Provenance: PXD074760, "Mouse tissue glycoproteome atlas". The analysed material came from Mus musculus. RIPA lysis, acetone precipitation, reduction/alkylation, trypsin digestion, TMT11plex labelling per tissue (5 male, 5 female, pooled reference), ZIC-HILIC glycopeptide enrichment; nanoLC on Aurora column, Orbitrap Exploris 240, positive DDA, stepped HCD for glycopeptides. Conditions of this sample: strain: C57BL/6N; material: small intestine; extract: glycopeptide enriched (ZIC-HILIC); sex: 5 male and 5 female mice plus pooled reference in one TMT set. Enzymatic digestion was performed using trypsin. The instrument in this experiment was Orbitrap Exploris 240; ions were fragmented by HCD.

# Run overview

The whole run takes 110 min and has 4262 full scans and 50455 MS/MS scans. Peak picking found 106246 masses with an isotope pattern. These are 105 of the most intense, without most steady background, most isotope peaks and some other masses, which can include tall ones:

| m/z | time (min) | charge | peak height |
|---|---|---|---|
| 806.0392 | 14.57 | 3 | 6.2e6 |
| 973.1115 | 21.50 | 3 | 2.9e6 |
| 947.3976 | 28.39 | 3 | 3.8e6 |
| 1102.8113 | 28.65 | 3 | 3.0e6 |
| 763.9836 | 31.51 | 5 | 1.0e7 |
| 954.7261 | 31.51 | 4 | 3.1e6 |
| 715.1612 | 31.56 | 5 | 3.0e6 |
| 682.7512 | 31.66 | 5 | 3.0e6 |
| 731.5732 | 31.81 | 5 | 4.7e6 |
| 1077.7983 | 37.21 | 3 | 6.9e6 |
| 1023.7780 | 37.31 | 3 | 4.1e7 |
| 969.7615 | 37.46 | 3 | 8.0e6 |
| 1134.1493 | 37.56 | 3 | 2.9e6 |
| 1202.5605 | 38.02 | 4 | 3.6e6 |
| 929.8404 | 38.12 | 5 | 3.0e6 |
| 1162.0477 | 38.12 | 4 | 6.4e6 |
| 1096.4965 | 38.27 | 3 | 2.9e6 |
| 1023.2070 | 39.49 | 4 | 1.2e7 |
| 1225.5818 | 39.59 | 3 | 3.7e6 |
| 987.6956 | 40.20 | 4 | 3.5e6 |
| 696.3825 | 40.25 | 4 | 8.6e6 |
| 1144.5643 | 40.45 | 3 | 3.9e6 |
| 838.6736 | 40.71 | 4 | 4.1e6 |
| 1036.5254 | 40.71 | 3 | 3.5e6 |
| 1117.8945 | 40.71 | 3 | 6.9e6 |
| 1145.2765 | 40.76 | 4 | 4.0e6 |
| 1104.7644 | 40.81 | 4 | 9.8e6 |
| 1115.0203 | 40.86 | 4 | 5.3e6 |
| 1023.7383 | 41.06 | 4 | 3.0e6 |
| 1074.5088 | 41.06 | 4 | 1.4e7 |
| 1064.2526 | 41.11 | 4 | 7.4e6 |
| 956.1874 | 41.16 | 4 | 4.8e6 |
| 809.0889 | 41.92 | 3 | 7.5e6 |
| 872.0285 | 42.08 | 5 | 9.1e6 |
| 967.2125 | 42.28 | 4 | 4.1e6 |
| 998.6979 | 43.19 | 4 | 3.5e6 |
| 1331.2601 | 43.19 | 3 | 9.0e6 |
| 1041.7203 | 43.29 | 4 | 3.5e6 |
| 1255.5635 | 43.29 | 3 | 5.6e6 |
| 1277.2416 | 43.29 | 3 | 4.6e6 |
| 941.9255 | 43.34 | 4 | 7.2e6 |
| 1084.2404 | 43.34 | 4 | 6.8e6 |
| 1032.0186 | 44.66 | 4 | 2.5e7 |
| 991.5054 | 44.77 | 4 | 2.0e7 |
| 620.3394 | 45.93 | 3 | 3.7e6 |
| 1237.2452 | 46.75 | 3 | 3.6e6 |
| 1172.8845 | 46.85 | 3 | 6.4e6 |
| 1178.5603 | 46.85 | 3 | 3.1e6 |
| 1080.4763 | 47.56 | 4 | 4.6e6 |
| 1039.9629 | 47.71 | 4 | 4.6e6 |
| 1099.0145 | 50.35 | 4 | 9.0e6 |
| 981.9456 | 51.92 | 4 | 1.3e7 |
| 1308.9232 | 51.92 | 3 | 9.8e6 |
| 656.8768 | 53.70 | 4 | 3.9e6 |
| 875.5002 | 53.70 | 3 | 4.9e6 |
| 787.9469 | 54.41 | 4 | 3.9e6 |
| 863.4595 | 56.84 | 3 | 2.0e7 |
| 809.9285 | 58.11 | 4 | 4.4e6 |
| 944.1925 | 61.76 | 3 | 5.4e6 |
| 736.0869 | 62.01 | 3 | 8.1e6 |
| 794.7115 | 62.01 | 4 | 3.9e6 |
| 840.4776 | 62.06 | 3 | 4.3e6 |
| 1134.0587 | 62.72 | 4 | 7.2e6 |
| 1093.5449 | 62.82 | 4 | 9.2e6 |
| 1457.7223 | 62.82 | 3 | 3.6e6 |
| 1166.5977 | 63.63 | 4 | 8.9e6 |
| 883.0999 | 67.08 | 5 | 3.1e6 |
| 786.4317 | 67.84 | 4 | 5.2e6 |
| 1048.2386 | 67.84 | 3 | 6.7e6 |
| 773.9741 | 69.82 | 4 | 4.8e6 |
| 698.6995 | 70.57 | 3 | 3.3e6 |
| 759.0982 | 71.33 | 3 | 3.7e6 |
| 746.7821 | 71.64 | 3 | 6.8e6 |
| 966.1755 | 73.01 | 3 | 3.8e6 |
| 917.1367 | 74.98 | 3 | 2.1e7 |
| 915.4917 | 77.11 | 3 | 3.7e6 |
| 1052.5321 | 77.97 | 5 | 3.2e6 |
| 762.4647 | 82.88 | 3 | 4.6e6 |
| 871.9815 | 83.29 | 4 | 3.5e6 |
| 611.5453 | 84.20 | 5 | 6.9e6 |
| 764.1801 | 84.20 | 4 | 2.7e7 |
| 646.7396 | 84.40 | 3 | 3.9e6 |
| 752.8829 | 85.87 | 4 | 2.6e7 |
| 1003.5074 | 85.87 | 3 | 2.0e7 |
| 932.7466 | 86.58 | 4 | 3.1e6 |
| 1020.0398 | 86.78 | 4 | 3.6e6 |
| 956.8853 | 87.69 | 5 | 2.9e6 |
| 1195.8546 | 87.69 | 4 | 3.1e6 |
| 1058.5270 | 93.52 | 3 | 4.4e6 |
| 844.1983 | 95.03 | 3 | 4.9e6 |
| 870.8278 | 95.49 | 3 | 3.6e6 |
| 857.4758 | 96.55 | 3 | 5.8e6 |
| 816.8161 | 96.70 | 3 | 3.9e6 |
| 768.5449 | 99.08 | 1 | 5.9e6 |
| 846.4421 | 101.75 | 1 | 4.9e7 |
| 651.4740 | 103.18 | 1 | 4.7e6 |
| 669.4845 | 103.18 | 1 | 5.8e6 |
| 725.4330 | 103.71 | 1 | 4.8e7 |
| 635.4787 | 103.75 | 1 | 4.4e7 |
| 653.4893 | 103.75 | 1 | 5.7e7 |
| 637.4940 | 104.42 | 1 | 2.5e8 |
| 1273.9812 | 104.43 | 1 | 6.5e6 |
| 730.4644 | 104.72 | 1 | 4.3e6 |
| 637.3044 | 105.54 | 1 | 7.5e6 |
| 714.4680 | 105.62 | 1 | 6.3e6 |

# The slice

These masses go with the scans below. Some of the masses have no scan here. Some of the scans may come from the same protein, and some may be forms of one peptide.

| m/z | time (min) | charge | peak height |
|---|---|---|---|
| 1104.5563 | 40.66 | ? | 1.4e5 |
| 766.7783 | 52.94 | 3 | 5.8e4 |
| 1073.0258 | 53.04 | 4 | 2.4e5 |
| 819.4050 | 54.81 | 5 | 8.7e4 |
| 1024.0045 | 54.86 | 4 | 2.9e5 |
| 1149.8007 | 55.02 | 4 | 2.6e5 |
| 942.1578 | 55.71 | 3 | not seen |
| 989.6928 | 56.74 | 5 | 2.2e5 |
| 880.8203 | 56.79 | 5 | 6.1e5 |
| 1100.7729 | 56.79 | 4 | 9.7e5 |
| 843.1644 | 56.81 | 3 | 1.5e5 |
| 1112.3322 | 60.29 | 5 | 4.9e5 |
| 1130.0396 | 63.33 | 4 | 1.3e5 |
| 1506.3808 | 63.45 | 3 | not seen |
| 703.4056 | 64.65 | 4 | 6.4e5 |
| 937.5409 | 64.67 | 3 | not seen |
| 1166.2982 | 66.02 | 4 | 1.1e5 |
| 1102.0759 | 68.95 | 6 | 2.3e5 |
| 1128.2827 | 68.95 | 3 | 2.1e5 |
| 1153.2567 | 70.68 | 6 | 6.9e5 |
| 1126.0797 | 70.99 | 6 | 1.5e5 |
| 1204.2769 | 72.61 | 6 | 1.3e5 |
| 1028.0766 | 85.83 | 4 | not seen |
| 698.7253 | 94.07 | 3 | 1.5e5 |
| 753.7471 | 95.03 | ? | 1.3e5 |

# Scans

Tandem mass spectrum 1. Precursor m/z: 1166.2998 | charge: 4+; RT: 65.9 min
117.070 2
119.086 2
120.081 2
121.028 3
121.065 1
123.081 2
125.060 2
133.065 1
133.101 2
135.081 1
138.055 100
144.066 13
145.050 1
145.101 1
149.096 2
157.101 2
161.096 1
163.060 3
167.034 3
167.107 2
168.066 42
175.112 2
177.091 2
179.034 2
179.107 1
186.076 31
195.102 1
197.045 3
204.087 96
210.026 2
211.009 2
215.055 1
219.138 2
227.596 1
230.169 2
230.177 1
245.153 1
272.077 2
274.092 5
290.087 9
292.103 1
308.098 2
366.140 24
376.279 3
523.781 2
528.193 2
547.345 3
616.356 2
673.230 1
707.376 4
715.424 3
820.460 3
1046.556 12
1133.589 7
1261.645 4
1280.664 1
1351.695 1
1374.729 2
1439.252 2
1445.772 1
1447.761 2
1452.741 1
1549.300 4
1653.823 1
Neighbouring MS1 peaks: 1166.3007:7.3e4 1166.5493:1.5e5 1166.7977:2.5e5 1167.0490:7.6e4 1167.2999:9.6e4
Peak annotations: immonium F (120.081); HexNAc fragment (138.055); HexNAc fragment (144.066); HexNAc-2H2O (168.066); HexNAc-H2O (186.076); HexNAc (204.087); NeuGc-H2O (290.087); NeuGc (308.098); HexHexNAc (366.140); y1 (376.279); y7++ (523.781); Hex2HexNAc (528.193); y3 (547.345); b4 (616.356); y4 (707.376); b5 (715.424); y5 (820.460); y7 (1046.556); y8 (1133.589); y9 (1261.645); y22-H2O++ (1280.664); y10 (1374.729); y11 (1445.772); Y0++ (1447.761); Y1++ (1549.300)
Interpretation: [+229.1629]-SLGEVNFTATAEALQSPELC[+57.0215]GNK[+229.1629], glycosylated (about 1768 Da of glycan, composition uncertain)
Confidence in the match: 90%
From: Pregnancy zone protein (Pzp, Q61838)

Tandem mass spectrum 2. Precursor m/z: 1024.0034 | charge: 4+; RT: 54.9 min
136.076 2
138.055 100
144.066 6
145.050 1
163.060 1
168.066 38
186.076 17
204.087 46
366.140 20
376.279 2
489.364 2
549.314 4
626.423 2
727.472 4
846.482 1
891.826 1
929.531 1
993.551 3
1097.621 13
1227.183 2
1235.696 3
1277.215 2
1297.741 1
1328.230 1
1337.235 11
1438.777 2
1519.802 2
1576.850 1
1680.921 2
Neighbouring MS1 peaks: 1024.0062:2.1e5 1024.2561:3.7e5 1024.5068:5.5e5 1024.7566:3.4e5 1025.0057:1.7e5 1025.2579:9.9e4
Peak annotations: HexNAc fragment (138.055); HexNAc fragment (144.066); HexNAc-2H2O (168.066); HexNAc-H2O (186.076); HexNAc (204.087); HexHexNAc (366.140); y1 (376.279); y2 (489.364); y8++ (549.314); y3 (626.423); y4 (727.472); Y1+++ (891.826); y6 (929.531); y8 (1097.621); Y0++ (1235.696); y10 (1297.741); Y1++ (1337.235); Y2++ (1438.777); Y3++ (1519.802); y14 (1680.921)
Interpretation: [+229.1629]-VNLSFPSAQSLPASDTHLK[+229.1629] plus an N-glycan near 1623 Da; its composition is open
Confidence in the match: 90%
From: Pregnancy zone protein (Pzp, Q61838)

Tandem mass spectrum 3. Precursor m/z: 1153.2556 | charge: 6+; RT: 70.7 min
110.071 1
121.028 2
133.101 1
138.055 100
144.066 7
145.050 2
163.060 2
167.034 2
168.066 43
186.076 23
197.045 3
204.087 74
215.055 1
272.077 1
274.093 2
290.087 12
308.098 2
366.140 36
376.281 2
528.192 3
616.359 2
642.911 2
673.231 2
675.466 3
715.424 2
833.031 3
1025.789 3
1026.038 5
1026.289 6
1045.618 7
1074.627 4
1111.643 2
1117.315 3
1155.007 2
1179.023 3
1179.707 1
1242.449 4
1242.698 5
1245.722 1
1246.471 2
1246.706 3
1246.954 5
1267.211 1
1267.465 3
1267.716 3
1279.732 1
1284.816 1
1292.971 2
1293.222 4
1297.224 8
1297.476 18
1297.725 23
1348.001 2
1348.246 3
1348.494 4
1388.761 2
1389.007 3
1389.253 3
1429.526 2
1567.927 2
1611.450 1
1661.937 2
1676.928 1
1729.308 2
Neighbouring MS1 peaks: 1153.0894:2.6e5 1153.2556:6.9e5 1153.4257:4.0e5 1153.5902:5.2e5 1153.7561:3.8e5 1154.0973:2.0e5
Peak annotations: immonium H (110.071); HexNAc fragment (138.055); HexNAc fragment (144.066); HexNAc-2H2O (168.066); HexNAc-H2O (186.076); HexNAc (204.087); HexHexNAc (366.140); y1 (376.281); Hex2HexNAc (528.192); b4 (616.359); y7++ (642.911); y4 (675.466); b5 (715.424); y11++ (833.031); y22+++ (1045.618); y23+++ (1074.627); y24+++ (1117.315); y25+++ (1155.007); Y0++++ (1246.471); y7 (1284.816); Y1++++ (1297.224); Y1++++ isotope (1297.476); Y1++++ 2nd isotope (1297.725); Y2++++ (1348.001); Y2++++ isotope (1348.246); Y2++++ 2nd isotope (1348.494); y22++ (1567.927); y23++ (1611.450); Y1+++ (1729.308)
Interpretation: [+229.1629]-SLGEVNFTATAEALQSPELC[+57.0215]GNK[+229.1629]LTEVPALVHK[+229.1629]DTVVK[+229.1629] with an N-glycan of about 1931 Da, composition not settled, taking the precursor as the M+1 isotope peak
Confidence in the match: 90%
From: Pregnancy zone protein (Pzp, Q61838)

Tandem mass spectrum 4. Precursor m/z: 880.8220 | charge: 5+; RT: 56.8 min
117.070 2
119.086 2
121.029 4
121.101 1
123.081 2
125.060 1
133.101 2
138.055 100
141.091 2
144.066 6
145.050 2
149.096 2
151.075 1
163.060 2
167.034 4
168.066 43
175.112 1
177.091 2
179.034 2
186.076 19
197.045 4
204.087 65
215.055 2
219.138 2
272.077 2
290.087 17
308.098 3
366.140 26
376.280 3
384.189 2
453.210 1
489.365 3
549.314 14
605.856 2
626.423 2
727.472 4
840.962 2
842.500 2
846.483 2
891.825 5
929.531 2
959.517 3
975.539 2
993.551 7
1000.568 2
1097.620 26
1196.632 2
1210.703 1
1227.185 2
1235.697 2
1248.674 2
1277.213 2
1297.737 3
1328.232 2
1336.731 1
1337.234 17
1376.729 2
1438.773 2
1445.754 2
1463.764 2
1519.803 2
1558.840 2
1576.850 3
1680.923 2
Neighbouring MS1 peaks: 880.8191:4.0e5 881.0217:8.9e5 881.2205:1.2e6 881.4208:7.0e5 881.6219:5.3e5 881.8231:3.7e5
Peak annotations: HexNAc fragment (138.055); HexNAc fragment (144.066); HexNAc-2H2O (168.066); HexNAc-H2O (186.076); HexNAc (204.087); NeuGc-H2O (290.087); NeuGc (308.098); HexHexNAc (366.140); y1 (376.280); internal PSAQ (384.189); y2 (489.365); y8++ (549.314); y9++ (605.856); y3 (626.423); y4 (727.472); y14++ (840.962); y5 (842.500); Y1+++ (891.825); y6 (929.531); Y2+++ (959.517); y7 (1000.568); y8 (1097.620); y9 (1210.703); Y0++ (1235.697); y10 (1297.737); Y1++ (1337.234); Y2++ (1438.773); Y3++ (1519.803); y14 (1680.923)
Interpretation: [+229.1629]-VNLSFPSAQSLPASDTHLK[+229.1629] plus an N-glycan near 1930 Da; its composition is open
Confidence in the match: 90%
From: Pregnancy zone protein (Pzp, Q61838)

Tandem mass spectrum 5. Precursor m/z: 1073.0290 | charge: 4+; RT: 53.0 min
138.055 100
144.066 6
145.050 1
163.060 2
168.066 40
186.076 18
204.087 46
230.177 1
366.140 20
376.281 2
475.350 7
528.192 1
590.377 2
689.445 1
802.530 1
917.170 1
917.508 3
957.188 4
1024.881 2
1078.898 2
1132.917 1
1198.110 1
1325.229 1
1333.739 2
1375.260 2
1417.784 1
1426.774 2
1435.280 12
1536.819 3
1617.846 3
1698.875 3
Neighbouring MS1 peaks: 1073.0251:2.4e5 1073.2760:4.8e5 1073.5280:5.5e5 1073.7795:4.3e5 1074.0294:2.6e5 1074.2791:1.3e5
Peak annotations: HexNAc fragment (138.055); HexNAc fragment (144.066); HexNAc-2H2O (168.066); HexNAc-H2O (186.076); HexNAc (204.087); HexHexNAc (366.140); y1 (376.281); y2 (475.350); Hex2HexNAc (528.192); y3 (590.377); y4 (689.445); y5 (802.530); Y1+++ (957.188); Y2+++ (1024.881); Y3+++ (1078.898); Y4+++ (1132.917); Y0++ (1333.739); Y1++ (1435.280); Y2++ (1536.819); Y3++ (1617.846); Y4++ (1698.875)
Interpretation: [+229.1629]-INVSYTGERPSSNMVIVDVK[+229.1629] with an N-glycan of about 1623 Da, composition not settled
Confidence in the match: 90%
From: Pregnancy zone protein (Pzp, Q61838)

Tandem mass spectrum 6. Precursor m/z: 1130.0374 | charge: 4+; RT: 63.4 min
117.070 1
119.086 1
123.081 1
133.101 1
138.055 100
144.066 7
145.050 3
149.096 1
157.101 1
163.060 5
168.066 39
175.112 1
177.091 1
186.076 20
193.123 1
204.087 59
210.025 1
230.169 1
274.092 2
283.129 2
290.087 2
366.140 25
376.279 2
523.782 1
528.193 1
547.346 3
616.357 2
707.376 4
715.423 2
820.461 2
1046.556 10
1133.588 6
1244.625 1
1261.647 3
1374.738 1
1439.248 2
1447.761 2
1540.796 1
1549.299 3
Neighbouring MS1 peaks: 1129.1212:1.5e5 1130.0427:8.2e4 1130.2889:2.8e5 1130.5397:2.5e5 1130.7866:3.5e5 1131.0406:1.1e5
Peak annotations: HexNAc fragment (138.055); HexNAc fragment (144.066); HexNAc-2H2O (168.066); HexNAc-H2O (186.076); HexNAc (204.087); HexHexNAc (366.140); y1 (376.279); y7++ (523.782); Hex2HexNAc (528.193); y3 (547.346); b4 (616.357); y4 (707.376); b5 (715.423); y5 (820.461); y7 (1046.556); y8 (1133.588); y9-NH3 (1244.625); y9 (1261.647); y10 (1374.738); Y0++ (1447.761); Y1++ (1549.299)
Interpretation: [+229.1629]-SLGEVNFTATAEALQSPELC[+57.0215]GNK[+229.1629] with an N-glycan of about 1623 Da, composition not settled
Confidence in the match: 90%
From: Pregnancy zone protein (Pzp, Q61838)

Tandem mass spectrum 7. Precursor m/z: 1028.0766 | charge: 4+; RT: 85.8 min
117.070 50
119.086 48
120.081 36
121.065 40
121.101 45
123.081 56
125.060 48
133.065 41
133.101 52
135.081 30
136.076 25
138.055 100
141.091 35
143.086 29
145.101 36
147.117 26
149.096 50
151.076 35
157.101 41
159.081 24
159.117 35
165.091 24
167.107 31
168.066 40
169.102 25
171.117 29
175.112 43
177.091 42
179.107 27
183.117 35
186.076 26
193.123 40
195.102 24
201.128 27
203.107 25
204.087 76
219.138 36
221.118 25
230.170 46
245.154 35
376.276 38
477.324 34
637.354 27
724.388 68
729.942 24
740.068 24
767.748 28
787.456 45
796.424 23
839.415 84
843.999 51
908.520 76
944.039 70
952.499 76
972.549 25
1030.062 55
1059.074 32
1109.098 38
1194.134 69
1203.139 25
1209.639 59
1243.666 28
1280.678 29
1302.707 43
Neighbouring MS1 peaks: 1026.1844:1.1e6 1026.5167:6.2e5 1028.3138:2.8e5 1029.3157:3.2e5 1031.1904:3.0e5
Peak annotations: tag ion (230.170); y1 (376.276); y2 (477.324); y3 (637.354); y4 (724.388); b9++ (729.942); b10++ (787.456); y5 (839.415); b11++ (843.999); b12++ (908.520); b13++ (944.039); y6 (952.499); b14++ (972.549); b15++ (1030.062); b17++ (1109.098); b19-H2O++ (1194.134); b19++ (1203.139); y9 (1209.639); b20-H2O++ (1243.666); y10 (1280.678)
Interpretation: [+229.1629]-MLVELSK[+229.1629]AQDIEAGDGTTSVVIIAGSLLDSC[+57.0215]TK[+229.1629]
Confidence in the match: 99%
From: T-complex protein 1 subunit delta (Cct4, P80315)

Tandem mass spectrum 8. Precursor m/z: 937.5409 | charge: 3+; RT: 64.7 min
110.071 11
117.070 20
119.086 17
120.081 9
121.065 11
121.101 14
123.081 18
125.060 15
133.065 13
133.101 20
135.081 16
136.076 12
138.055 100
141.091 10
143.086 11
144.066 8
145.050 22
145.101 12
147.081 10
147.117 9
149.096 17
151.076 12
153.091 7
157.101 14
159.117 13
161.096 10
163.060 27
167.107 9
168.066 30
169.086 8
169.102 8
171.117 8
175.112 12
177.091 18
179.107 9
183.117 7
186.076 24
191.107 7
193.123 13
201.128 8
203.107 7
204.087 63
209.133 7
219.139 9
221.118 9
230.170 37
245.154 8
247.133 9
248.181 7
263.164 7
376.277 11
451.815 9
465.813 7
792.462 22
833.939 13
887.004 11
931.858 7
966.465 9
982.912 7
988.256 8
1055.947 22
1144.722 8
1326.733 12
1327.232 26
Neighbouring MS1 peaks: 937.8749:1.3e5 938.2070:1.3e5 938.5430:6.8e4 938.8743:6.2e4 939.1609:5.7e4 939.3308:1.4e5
Peak annotations: immonium F (120.081); tag ion (230.170); y1 (376.277); y11++ (833.939); b11++ (887.004); precursor-NH3+++ (931.858); b6 (1144.722)
Interpretation: [+229.1629]-IMVVK[+229.1629]DVEREDIEFIC[+57.0215]K[+229.1629]
Confidence in the match: 60%
Alternatives: none of these [40%]
From: T-complex protein 1 subunit delta (Cct4, P80315), if the peptide is right

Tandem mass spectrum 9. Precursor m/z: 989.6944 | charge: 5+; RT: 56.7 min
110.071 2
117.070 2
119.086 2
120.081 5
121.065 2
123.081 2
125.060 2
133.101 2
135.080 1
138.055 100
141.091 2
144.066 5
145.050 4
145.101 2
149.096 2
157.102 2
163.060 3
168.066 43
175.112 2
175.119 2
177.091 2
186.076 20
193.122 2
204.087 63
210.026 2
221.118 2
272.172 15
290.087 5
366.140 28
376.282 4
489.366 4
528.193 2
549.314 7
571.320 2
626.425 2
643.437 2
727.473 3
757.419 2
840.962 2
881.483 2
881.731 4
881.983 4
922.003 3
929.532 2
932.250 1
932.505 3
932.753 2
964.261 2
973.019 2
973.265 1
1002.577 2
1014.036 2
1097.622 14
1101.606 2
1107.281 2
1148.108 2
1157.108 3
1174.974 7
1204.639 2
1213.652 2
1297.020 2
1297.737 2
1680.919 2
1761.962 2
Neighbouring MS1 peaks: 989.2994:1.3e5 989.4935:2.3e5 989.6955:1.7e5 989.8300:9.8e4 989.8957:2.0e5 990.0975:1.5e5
Peak annotations: immonium H (110.071); immonium F (120.081); HexNAc fragment (138.055); HexNAc fragment (144.066); HexNAc-2H2O (168.066); HexNAc-H2O (186.076); HexNAc (204.087); HexHexNAc (366.140); y1 (376.282); y2 (489.366); Hex2HexNAc (528.193); y8++ (549.314); y3 (626.425); y4 (727.473); y14++ (840.962); Y1++++ (881.483); Y1++++ isotope (881.731); Y1++++ 2nd isotope (881.983); y6 (929.532); Y2++++ (932.250); Y2++++ isotope (932.505); Y2++++ 2nd isotope (932.753); y8 (1097.622); Y0+++ (1107.281); Y1+++ (1174.974); y10 (1297.737); y14 (1680.919); Y1++ (1761.962)
Interpretation: [+229.1629]-C[+57.0215]FANK[+229.1629]VNLSFPSAQSLPASDTHLK[+229.1629], glycosylated (about 1623 Da of glycan, composition uncertain), taking the precursor as the M+2 isotope peak
Confidence in the match: 90%
From: Pregnancy zone protein (Pzp, Q61838)

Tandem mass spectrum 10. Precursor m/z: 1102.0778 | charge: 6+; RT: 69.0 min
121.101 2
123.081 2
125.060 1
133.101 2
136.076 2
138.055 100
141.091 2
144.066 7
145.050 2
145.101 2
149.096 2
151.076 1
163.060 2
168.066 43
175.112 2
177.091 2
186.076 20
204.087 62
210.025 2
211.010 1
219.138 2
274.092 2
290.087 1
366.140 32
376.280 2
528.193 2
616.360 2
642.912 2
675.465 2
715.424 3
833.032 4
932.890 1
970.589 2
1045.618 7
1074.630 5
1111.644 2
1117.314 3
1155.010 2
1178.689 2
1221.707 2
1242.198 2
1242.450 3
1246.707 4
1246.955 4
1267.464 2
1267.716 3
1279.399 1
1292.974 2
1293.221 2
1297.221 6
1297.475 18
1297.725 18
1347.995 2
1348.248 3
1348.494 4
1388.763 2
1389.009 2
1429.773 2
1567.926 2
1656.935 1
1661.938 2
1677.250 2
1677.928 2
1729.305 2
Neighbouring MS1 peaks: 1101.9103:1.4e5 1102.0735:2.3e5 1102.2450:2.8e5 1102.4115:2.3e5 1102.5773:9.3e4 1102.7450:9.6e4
Peak annotations: HexNAc fragment (138.055); HexNAc fragment (144.066); HexNAc-2H2O (168.066); HexNAc-H2O (186.076); HexNAc (204.087); HexHexNAc (366.140); y1 (376.280); Hex2HexNAc (528.193); b4 (616.360); y7++ (642.912); y4 (675.465); b5 (715.424); y11++ (833.032); y22+++ (1045.618); y23+++ (1074.630); y24+++ (1117.314); y25+++ (1155.010); y26+++ (1178.689); y27+++ (1221.707); Y1++++ (1297.221); Y1++++ isotope (1297.475); Y1++++ 2nd isotope (1297.725); Y2++++ (1347.995); Y2++++ isotope (1348.248); Y2++++ 2nd isotope (1348.494); y22++ (1567.926); Y1+++ (1729.305)
Interpretation: [+229.1629]-SLGEVNFTATAEALQSPELC[+57.0215]GNK[+229.1629]LTEVPALVHK[+229.1629]DTVVK[+229.1629] with an N-glycan of about 1623 Da, composition not settled, taking the precursor as the M+2 isotope peak
Confidence in the match: 90%
From: Pregnancy zone protein (Pzp, Q61838)

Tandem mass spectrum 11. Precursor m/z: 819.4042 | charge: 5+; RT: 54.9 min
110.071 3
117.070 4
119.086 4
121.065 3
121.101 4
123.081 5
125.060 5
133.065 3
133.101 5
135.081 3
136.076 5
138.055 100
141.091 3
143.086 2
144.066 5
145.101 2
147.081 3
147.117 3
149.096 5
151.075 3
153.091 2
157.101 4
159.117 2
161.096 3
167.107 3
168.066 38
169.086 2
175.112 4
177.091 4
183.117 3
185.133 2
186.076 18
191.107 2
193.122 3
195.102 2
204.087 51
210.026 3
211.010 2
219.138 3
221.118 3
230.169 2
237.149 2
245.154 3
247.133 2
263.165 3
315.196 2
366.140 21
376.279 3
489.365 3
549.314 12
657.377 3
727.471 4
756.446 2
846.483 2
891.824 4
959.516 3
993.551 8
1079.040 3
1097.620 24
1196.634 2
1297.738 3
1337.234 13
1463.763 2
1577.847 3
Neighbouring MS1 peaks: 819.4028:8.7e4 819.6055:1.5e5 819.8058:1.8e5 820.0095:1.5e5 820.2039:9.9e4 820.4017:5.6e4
Peak annotations: immonium H (110.071); HexNAc fragment (138.055); HexNAc fragment (144.066); HexNAc-2H2O (168.066); HexNAc-H2O (186.076); HexNAc (204.087); HexHexNAc (366.140); y1 (376.279); y2 (489.365); y8++ (549.314); y4 (727.471); Y1+++ (891.824); Y2+++ (959.516); y8 (1097.620); y10 (1297.738); Y1++ (1337.234)
Interpretation: [+229.1629]-VNLSFPSAQSLPASDTHLK[+229.1629], glycosylated (about 1623 Da of glycan, composition uncertain)
Confidence in the match: 90%
From: Pregnancy zone protein (Pzp, Q61838)

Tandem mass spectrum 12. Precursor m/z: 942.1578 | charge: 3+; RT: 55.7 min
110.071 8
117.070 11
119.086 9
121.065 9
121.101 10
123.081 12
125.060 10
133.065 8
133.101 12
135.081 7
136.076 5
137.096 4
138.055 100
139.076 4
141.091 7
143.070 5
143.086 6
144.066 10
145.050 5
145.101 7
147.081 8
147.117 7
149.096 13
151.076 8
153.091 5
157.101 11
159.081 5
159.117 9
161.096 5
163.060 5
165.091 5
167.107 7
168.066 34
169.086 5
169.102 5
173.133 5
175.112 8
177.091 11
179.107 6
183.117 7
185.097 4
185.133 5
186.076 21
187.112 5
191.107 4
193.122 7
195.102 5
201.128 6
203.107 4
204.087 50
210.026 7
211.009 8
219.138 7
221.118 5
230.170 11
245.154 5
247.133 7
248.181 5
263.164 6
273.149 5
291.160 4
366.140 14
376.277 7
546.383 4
Peak annotations: immonium H (110.071); tag ion (230.170); y1 (376.277); y3 (546.383)
Interpretation: [+229.1629]-FSASSAATQVAC[+57.0215]DHC[+57.0215]LTEIAVK[+229.1629]
Confidence in the match: 60%
Alternatives: [+229.1629]-HQSVPEGEK[+229.1629]TYEC[+57.0215]NIC[+57.0215]GK[+229.1629] selected as M+1 [5%]; none of these [35%]
Another sequence also explains some of the peaks.
From: E3 ubiquitin/ISG15 ligase TRIM25 (Trim25, Q61510), if the peptide is right

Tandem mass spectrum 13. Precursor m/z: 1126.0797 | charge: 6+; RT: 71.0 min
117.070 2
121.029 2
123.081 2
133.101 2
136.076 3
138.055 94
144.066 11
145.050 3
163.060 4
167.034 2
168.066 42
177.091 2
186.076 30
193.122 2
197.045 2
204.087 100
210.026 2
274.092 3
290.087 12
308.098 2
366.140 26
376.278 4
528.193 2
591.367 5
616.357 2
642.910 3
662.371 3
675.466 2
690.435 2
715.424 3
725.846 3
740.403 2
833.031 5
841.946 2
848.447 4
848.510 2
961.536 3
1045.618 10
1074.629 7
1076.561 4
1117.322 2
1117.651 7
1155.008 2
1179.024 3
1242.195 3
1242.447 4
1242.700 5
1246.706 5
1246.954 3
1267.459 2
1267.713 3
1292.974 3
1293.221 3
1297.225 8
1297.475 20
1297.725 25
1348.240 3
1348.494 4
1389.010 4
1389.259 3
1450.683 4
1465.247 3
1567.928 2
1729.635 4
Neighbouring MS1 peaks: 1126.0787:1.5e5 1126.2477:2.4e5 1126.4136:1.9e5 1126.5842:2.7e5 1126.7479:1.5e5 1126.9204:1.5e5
Peak annotations: no ion series assigned
Interpretation: unidentified

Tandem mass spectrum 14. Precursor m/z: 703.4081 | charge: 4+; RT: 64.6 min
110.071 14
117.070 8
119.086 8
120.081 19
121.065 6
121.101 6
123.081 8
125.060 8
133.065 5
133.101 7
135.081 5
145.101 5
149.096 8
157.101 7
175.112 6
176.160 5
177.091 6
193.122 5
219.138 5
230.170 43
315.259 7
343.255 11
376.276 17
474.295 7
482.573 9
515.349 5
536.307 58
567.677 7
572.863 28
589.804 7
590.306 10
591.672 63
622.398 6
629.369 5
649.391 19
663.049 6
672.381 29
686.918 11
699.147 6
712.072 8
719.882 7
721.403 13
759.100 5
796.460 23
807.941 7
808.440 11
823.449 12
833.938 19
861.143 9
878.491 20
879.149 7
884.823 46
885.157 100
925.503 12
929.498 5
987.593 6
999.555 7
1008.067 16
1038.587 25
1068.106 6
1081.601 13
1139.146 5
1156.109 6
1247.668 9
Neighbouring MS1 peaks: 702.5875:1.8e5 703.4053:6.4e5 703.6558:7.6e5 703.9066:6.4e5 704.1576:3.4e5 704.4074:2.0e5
Peak annotations: immonium F (120.081); tag ion (230.170); a1 (315.259); b1 (343.255); y1 (376.276); b2 (474.295); b5++ (515.349); y2 (536.307); b6++ (572.863); b11+++ (591.672); b7++ (622.398); b12+++ (629.369); y3 (649.391); b13+++ (672.381); b8++ (686.918); precursor-NH3++++ (699.147); y9++ (719.882); b14+++ (721.403); b15+++ (759.100); y4 (796.460); y16+++ (823.449); y11++ (833.938); b11-NH3++ (878.491); y5 (925.503); b13-NH3++ (999.555); b13++ (1008.067); y6 (1038.587); b14++ (1081.601)
Interpretation: [+229.1629]-IMVVK[+229.1629]DVEREDIEFIC[+57.0215]K[+229.1629]
Confidence in the match: 99%
From: T-complex protein 1 subunit delta (Cct4, P80315)

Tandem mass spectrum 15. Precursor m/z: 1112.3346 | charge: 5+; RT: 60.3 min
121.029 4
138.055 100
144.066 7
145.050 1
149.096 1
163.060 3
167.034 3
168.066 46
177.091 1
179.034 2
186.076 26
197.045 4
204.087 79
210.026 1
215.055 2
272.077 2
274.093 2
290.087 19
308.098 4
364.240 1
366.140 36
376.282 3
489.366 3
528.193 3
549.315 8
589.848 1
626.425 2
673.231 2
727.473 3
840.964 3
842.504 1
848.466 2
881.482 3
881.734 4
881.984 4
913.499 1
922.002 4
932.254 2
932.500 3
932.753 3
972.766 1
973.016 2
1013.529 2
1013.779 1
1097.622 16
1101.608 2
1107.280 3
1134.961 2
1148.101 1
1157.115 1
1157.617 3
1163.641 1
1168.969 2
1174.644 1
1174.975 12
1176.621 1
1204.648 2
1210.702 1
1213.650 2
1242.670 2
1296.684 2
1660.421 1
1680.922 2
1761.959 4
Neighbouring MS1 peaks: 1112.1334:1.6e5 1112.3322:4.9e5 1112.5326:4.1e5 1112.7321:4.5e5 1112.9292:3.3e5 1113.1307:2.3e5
Peak annotations: HexNAc fragment (138.055); HexNAc fragment (144.066); HexNAc-2H2O (168.066); HexNAc-H2O (186.076); HexNAc (204.087); NeuAc-H2O (274.093); y4++ (364.240); HexHexNAc (366.140); y1 (376.282); y2 (489.366); Hex2HexNAc (528.193); y8++ (549.315); b6++ (589.848); y3 (626.425); y4 (727.473); y14++ (840.964); y5 (842.504); Y1++++ (881.482); Y1++++ isotope (881.734); Y1++++ 2nd isotope (881.984); Y2++++ (932.254); Y2++++ isotope (932.500); Y2++++ 2nd isotope (932.753); Y3++++ (972.766); Y3++++ isotope (973.016); y8 (1097.622); Y0+++ (1107.280); Y1+++ (1174.975); y9 (1210.702); Y2+++ (1242.670); Y3+++ (1296.684); Y0++ (1660.421); y14 (1680.922); Y1++ (1761.959)
Interpretation: [+229.1629]-C[+57.0215]FANK[+229.1629]VNLSFPSAQSLPASDTHLK[+229.1629] carrying about 2238 Da of N-glycan of unsettled composition
Confidence in the match: 90%
From: Pregnancy zone protein (Pzp, Q61838)

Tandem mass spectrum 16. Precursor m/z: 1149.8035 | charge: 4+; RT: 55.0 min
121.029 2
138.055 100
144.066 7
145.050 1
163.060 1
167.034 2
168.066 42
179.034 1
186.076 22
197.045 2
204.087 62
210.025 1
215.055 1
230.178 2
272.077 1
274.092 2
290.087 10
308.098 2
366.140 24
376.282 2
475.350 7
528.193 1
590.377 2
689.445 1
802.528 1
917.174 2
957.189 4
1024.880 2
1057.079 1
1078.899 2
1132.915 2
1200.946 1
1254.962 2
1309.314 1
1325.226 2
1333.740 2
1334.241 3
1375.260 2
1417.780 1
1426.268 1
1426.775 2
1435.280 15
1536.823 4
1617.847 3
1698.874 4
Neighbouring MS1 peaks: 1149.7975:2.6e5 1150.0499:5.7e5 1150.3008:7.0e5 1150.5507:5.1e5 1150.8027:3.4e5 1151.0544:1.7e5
Peak annotations: HexNAc fragment (138.055); HexNAc fragment (144.066); HexNAc-2H2O (168.066); HexNAc-H2O (186.076); HexNAc (204.087); NeuGc-H2O (290.087); NeuGc (308.098); HexHexNAc (366.140); y1 (376.282); y2 (475.350); Hex2HexNAc (528.193); y3 (590.377); y4 (689.445); y5 (802.528); Y1+++ (957.189); Y2+++ (1024.880); Y3+++ (1078.899); Y4+++ (1132.915); Y0++ (1333.740); Y0++ isotope (1334.241); y11 (1417.780); Y1++ (1435.280); Y2++ (1536.823); Y3++ (1617.847); Y4++ (1698.874)
Interpretation: [+229.1629]-INVSYTGERPSSNMVIVDVK[+229.1629] carrying about 1930 Da of N-glycan of unsettled composition
Confidence in the match: 90%
From: Pregnancy zone protein (Pzp, Q61838)

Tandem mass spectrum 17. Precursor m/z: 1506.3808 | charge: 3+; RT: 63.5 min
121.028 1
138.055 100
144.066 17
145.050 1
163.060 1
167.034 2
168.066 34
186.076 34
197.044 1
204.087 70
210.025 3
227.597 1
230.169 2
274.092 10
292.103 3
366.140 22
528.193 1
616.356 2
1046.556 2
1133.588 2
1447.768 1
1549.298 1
Peak annotations: no ion series assigned
Interpretation: unknown

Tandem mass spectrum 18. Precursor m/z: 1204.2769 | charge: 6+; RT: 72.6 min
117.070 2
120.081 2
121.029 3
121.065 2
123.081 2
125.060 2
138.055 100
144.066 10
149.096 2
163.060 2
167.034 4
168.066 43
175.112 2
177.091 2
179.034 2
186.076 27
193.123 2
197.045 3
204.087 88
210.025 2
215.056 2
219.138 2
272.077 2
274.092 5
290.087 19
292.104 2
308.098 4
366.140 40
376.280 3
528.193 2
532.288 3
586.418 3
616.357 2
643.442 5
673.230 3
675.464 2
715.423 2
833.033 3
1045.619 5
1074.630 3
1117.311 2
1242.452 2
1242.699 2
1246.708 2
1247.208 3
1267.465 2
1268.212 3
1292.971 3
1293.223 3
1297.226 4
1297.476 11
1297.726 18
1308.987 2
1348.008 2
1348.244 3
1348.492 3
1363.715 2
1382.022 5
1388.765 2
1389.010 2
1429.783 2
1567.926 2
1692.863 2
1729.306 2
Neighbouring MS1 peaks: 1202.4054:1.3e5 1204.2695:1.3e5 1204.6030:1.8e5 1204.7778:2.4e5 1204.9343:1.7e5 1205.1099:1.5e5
Peak annotations: immonium F (120.081); HexNAc fragment (138.055); HexNAc fragment (144.066); HexNAc-2H2O (168.066); HexNAc-H2O (186.076); HexNAc (204.087); NeuAc-H2O (274.092); NeuAc (292.104); HexHexNAc (366.140); y1 (376.280); Hex2HexNAc (528.193); b4 (616.357); y4 (675.464); b5 (715.423); y11++ (833.033); y22+++ (1045.619); y23+++ (1074.630); y24+++ (1117.311); Y1++++ (1297.226); Y1++++ isotope (1297.476); Y1++++ 2nd isotope (1297.726); Y2++++ (1348.008); y22++ (1567.926); Y1+++ (1729.306)
Interpretation: [+229.1629]-SLGEVNFTATAEALQSPELC[+57.0215]GNK[+229.1629]LTEVPALVHK[+229.1629]DTVVK[+229.1629] plus an N-glycan near 2238 Da; its composition is open
Confidence in the match: 90%
From: Pregnancy zone protein (Pzp, Q61838)

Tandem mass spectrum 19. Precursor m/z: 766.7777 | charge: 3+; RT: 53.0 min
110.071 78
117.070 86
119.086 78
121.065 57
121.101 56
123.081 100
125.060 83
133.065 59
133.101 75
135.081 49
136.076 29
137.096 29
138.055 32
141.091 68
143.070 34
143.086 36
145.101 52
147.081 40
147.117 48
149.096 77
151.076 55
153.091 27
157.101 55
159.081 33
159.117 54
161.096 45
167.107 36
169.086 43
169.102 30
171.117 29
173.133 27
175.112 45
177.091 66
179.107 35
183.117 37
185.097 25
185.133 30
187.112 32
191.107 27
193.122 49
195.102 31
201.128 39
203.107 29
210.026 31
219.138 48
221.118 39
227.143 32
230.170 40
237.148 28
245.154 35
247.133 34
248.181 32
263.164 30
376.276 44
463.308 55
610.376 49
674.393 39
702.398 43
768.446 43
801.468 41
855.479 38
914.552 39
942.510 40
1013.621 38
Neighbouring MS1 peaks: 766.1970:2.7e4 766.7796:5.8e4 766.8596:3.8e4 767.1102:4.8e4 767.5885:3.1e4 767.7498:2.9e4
Peak annotations: tag ion (230.170); y1 (376.276); y2 (463.308); y3 (610.376); b4 (702.398); y5 (768.446); b5 (801.468); y6 (855.479); b6 (914.552); y7 (942.510); b7 (1013.621)
Interpretation: SQK[+229.1629]EVLVTIESSGTFSK[+229.1629]
Confidence in the match: 90%
From: Pregnancy zone protein (Pzp, Q61838)

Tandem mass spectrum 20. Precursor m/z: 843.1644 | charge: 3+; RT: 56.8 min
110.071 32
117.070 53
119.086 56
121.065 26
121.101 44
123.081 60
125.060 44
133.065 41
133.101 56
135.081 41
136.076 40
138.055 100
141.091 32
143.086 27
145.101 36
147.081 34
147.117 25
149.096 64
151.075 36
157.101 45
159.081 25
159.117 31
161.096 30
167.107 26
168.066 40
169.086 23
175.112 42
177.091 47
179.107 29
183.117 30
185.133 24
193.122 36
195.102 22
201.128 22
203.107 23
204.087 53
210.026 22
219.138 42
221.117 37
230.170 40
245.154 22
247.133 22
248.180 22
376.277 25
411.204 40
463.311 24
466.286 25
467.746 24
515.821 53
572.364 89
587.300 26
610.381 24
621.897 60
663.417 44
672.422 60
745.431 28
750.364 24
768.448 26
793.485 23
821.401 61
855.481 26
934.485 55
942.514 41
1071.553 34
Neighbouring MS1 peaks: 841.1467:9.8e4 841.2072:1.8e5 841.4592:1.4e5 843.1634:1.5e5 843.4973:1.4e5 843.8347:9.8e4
Compared with scan 19, this peptide measures about 229.16 Da heavier. Recurring here: that scan's y1, y2, y3, y5, y6 and y7.
Peak annotations: tag ion (230.170); y1 (376.277); y2 (463.311); b4++ (466.286); b5++ (515.821); b6++ (572.364); y3 (610.381); b7++ (621.897); b8-H2O++ (663.417); b8++ (672.422); y5 (768.448); b10++ (793.485); y6 (855.481); y7 (942.514); y8 (1071.553)
Interpretation: [+229.1629]-SQK[+229.1629]EVLVTIESSGTFSK[+229.1629]
Confidence in the match: 99%
From: Pregnancy zone protein (Pzp, Q61838)

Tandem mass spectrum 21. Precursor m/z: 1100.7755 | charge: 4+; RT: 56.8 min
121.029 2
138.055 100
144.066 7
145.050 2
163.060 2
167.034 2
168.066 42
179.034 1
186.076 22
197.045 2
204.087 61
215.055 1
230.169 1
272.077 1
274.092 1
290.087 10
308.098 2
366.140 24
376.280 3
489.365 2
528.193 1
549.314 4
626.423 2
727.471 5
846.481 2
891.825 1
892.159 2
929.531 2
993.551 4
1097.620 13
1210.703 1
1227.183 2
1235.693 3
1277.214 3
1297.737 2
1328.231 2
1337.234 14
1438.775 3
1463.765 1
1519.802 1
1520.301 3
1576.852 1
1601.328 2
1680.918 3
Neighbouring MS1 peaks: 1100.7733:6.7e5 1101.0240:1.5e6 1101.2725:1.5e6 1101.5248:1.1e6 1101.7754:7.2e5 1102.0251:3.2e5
Peak annotations: HexNAc fragment (138.055); HexNAc fragment (144.066); HexNAc-2H2O (168.066); HexNAc-H2O (186.076); HexNAc (204.087); NeuGc-H2O (290.087); NeuGc (308.098); HexHexNAc (366.140); y1 (376.280); y2 (489.365); Hex2HexNAc (528.193); y8++ (549.314); y3 (626.423); y4 (727.471); Y1+++ (891.825); Y1+++ isotope (892.159); y6 (929.531); y8 (1097.620); y9 (1210.703); Y0++ (1235.693); y10 (1297.737); Y1++ (1337.234); Y2++ (1438.775); Y3++ (1519.802); Y3++ isotope (1520.301); y14 (1680.918)
Interpretation: [+229.1629]-VNLSFPSAQSLPASDTHLK[+229.1629], glycosylated (about 1930 Da of glycan, composition uncertain)
Confidence in the match: 90%
From: Pregnancy zone protein (Pzp, Q61838)

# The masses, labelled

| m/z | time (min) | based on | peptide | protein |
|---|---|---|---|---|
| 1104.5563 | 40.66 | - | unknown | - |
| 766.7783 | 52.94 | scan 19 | SQK[+229.1629]EVLVTIESSGTFSK[+229.1629] | Pzp |
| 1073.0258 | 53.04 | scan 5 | [+229.1629]-INVSYTGERPSSNMVIVDVK[+229.1629] with an N-glycan of about 1623 Da, composition not settled | Pzp |
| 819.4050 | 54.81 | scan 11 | [+229.1629]-VNLSFPSAQSLPASDTHLK[+229.1629] carrying about 1623 Da of N-glycan of unsettled composition | Pzp |
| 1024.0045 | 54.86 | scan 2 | [+229.1629]-VNLSFPSAQSLPASDTHLK[+229.1629] plus an N-glycan near 1623 Da; its composition is open | Pzp |
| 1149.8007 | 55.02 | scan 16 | [+229.1629]-INVSYTGERPSSNMVIVDVK[+229.1629] plus an N-glycan near 1930 Da; its composition is open | Pzp |
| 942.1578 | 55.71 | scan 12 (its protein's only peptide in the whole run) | [+229.1629]-FSASSAATQVAC[+57.0215]DHC[+57.0215]LTEIAVK[+229.1629] (uncertain) | Trim25, if the peptide is right (rests on one peptide) |
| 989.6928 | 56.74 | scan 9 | [+229.1629]-C[+57.0215]FANK[+229.1629]VNLSFPSAQSLPASDTHLK[+229.1629] with an N-glycan of about 1623 Da, composition not settled, taking the precursor as the M+2 isotope peak | Pzp |
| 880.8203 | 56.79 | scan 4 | [+229.1629]-VNLSFPSAQSLPASDTHLK[+229.1629] plus an N-glycan near 1930 Da; its composition is open | Pzp |
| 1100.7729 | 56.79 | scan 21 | [+229.1629]-VNLSFPSAQSLPASDTHLK[+229.1629] with an N-glycan of about 1930 Da, composition not settled | Pzp |
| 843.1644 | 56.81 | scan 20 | [+229.1629]-SQK[+229.1629]EVLVTIESSGTFSK[+229.1629] | Pzp |
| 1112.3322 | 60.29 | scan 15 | [+229.1629]-C[+57.0215]FANK[+229.1629]VNLSFPSAQSLPASDTHLK[+229.1629], glycosylated (about 2238 Da of glycan, composition uncertain) | Pzp |
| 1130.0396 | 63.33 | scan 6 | [+229.1629]-SLGEVNFTATAEALQSPELC[+57.0215]GNK[+229.1629] plus an N-glycan near 1623 Da; its composition is open | Pzp |
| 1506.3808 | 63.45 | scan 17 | unknown | - |
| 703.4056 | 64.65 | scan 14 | [+229.1629]-IMVVK[+229.1629]DVEREDIEFIC[+57.0215]K[+229.1629] | Cct4 |
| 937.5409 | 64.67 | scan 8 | [+229.1629]-IMVVK[+229.1629]DVEREDIEFIC[+57.0215]K[+229.1629] (uncertain) | Cct4, if the peptide is right |
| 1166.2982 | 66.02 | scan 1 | [+229.1629]-SLGEVNFTATAEALQSPELC[+57.0215]GNK[+229.1629], glycosylated (about 1768 Da of glycan, composition uncertain) | Pzp |
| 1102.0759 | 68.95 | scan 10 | [+229.1629]-SLGEVNFTATAEALQSPELC[+57.0215]GNK[+229.1629]LTEVPALVHK[+229.1629]DTVVK[+229.1629] with an N-glycan of about 1623 Da, composition not settled, taking the precursor as the M+2 isotope peak | Pzp |
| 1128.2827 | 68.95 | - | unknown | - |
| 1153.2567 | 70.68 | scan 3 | [+229.1629]-SLGEVNFTATAEALQSPELC[+57.0215]GNK[+229.1629]LTEVPALVHK[+229.1629]DTVVK[+229.1629] plus an N-glycan near 1931 Da; its composition is open, taking the precursor as the M+1 isotope peak | Pzp |
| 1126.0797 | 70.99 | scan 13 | unknown | - |
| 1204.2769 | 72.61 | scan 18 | [+229.1629]-SLGEVNFTATAEALQSPELC[+57.0215]GNK[+229.1629]LTEVPALVHK[+229.1629]DTVVK[+229.1629], glycosylated (about 2238 Da of glycan, composition uncertain) | Pzp |
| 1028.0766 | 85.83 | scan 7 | [+229.1629]-MLVELSK[+229.1629]AQDIEAGDGTTSVVIIAGSLLDSC[+57.0215]TK[+229.1629] | Cct4 |
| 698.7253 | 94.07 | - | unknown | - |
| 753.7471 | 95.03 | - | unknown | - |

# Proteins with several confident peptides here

- Scans 1, 2, 3, 4, 5, 6, 9, 10, 11, 15, 16, 18, 19, 20 and 21: 6 peptides of Pregnancy zone protein (Pzp, Q61838). These scans cover residues 562-585, 876-913, 1290-1306 and 1384-1403 of its 1495 residues.
- Scans 7 and 14: 2 peptides of T-complex protein 1 subunit delta (Cct4, P80315). These scans cover residues 90-122 and 322-338 of its 539 residues. Scan 8 may belong here too.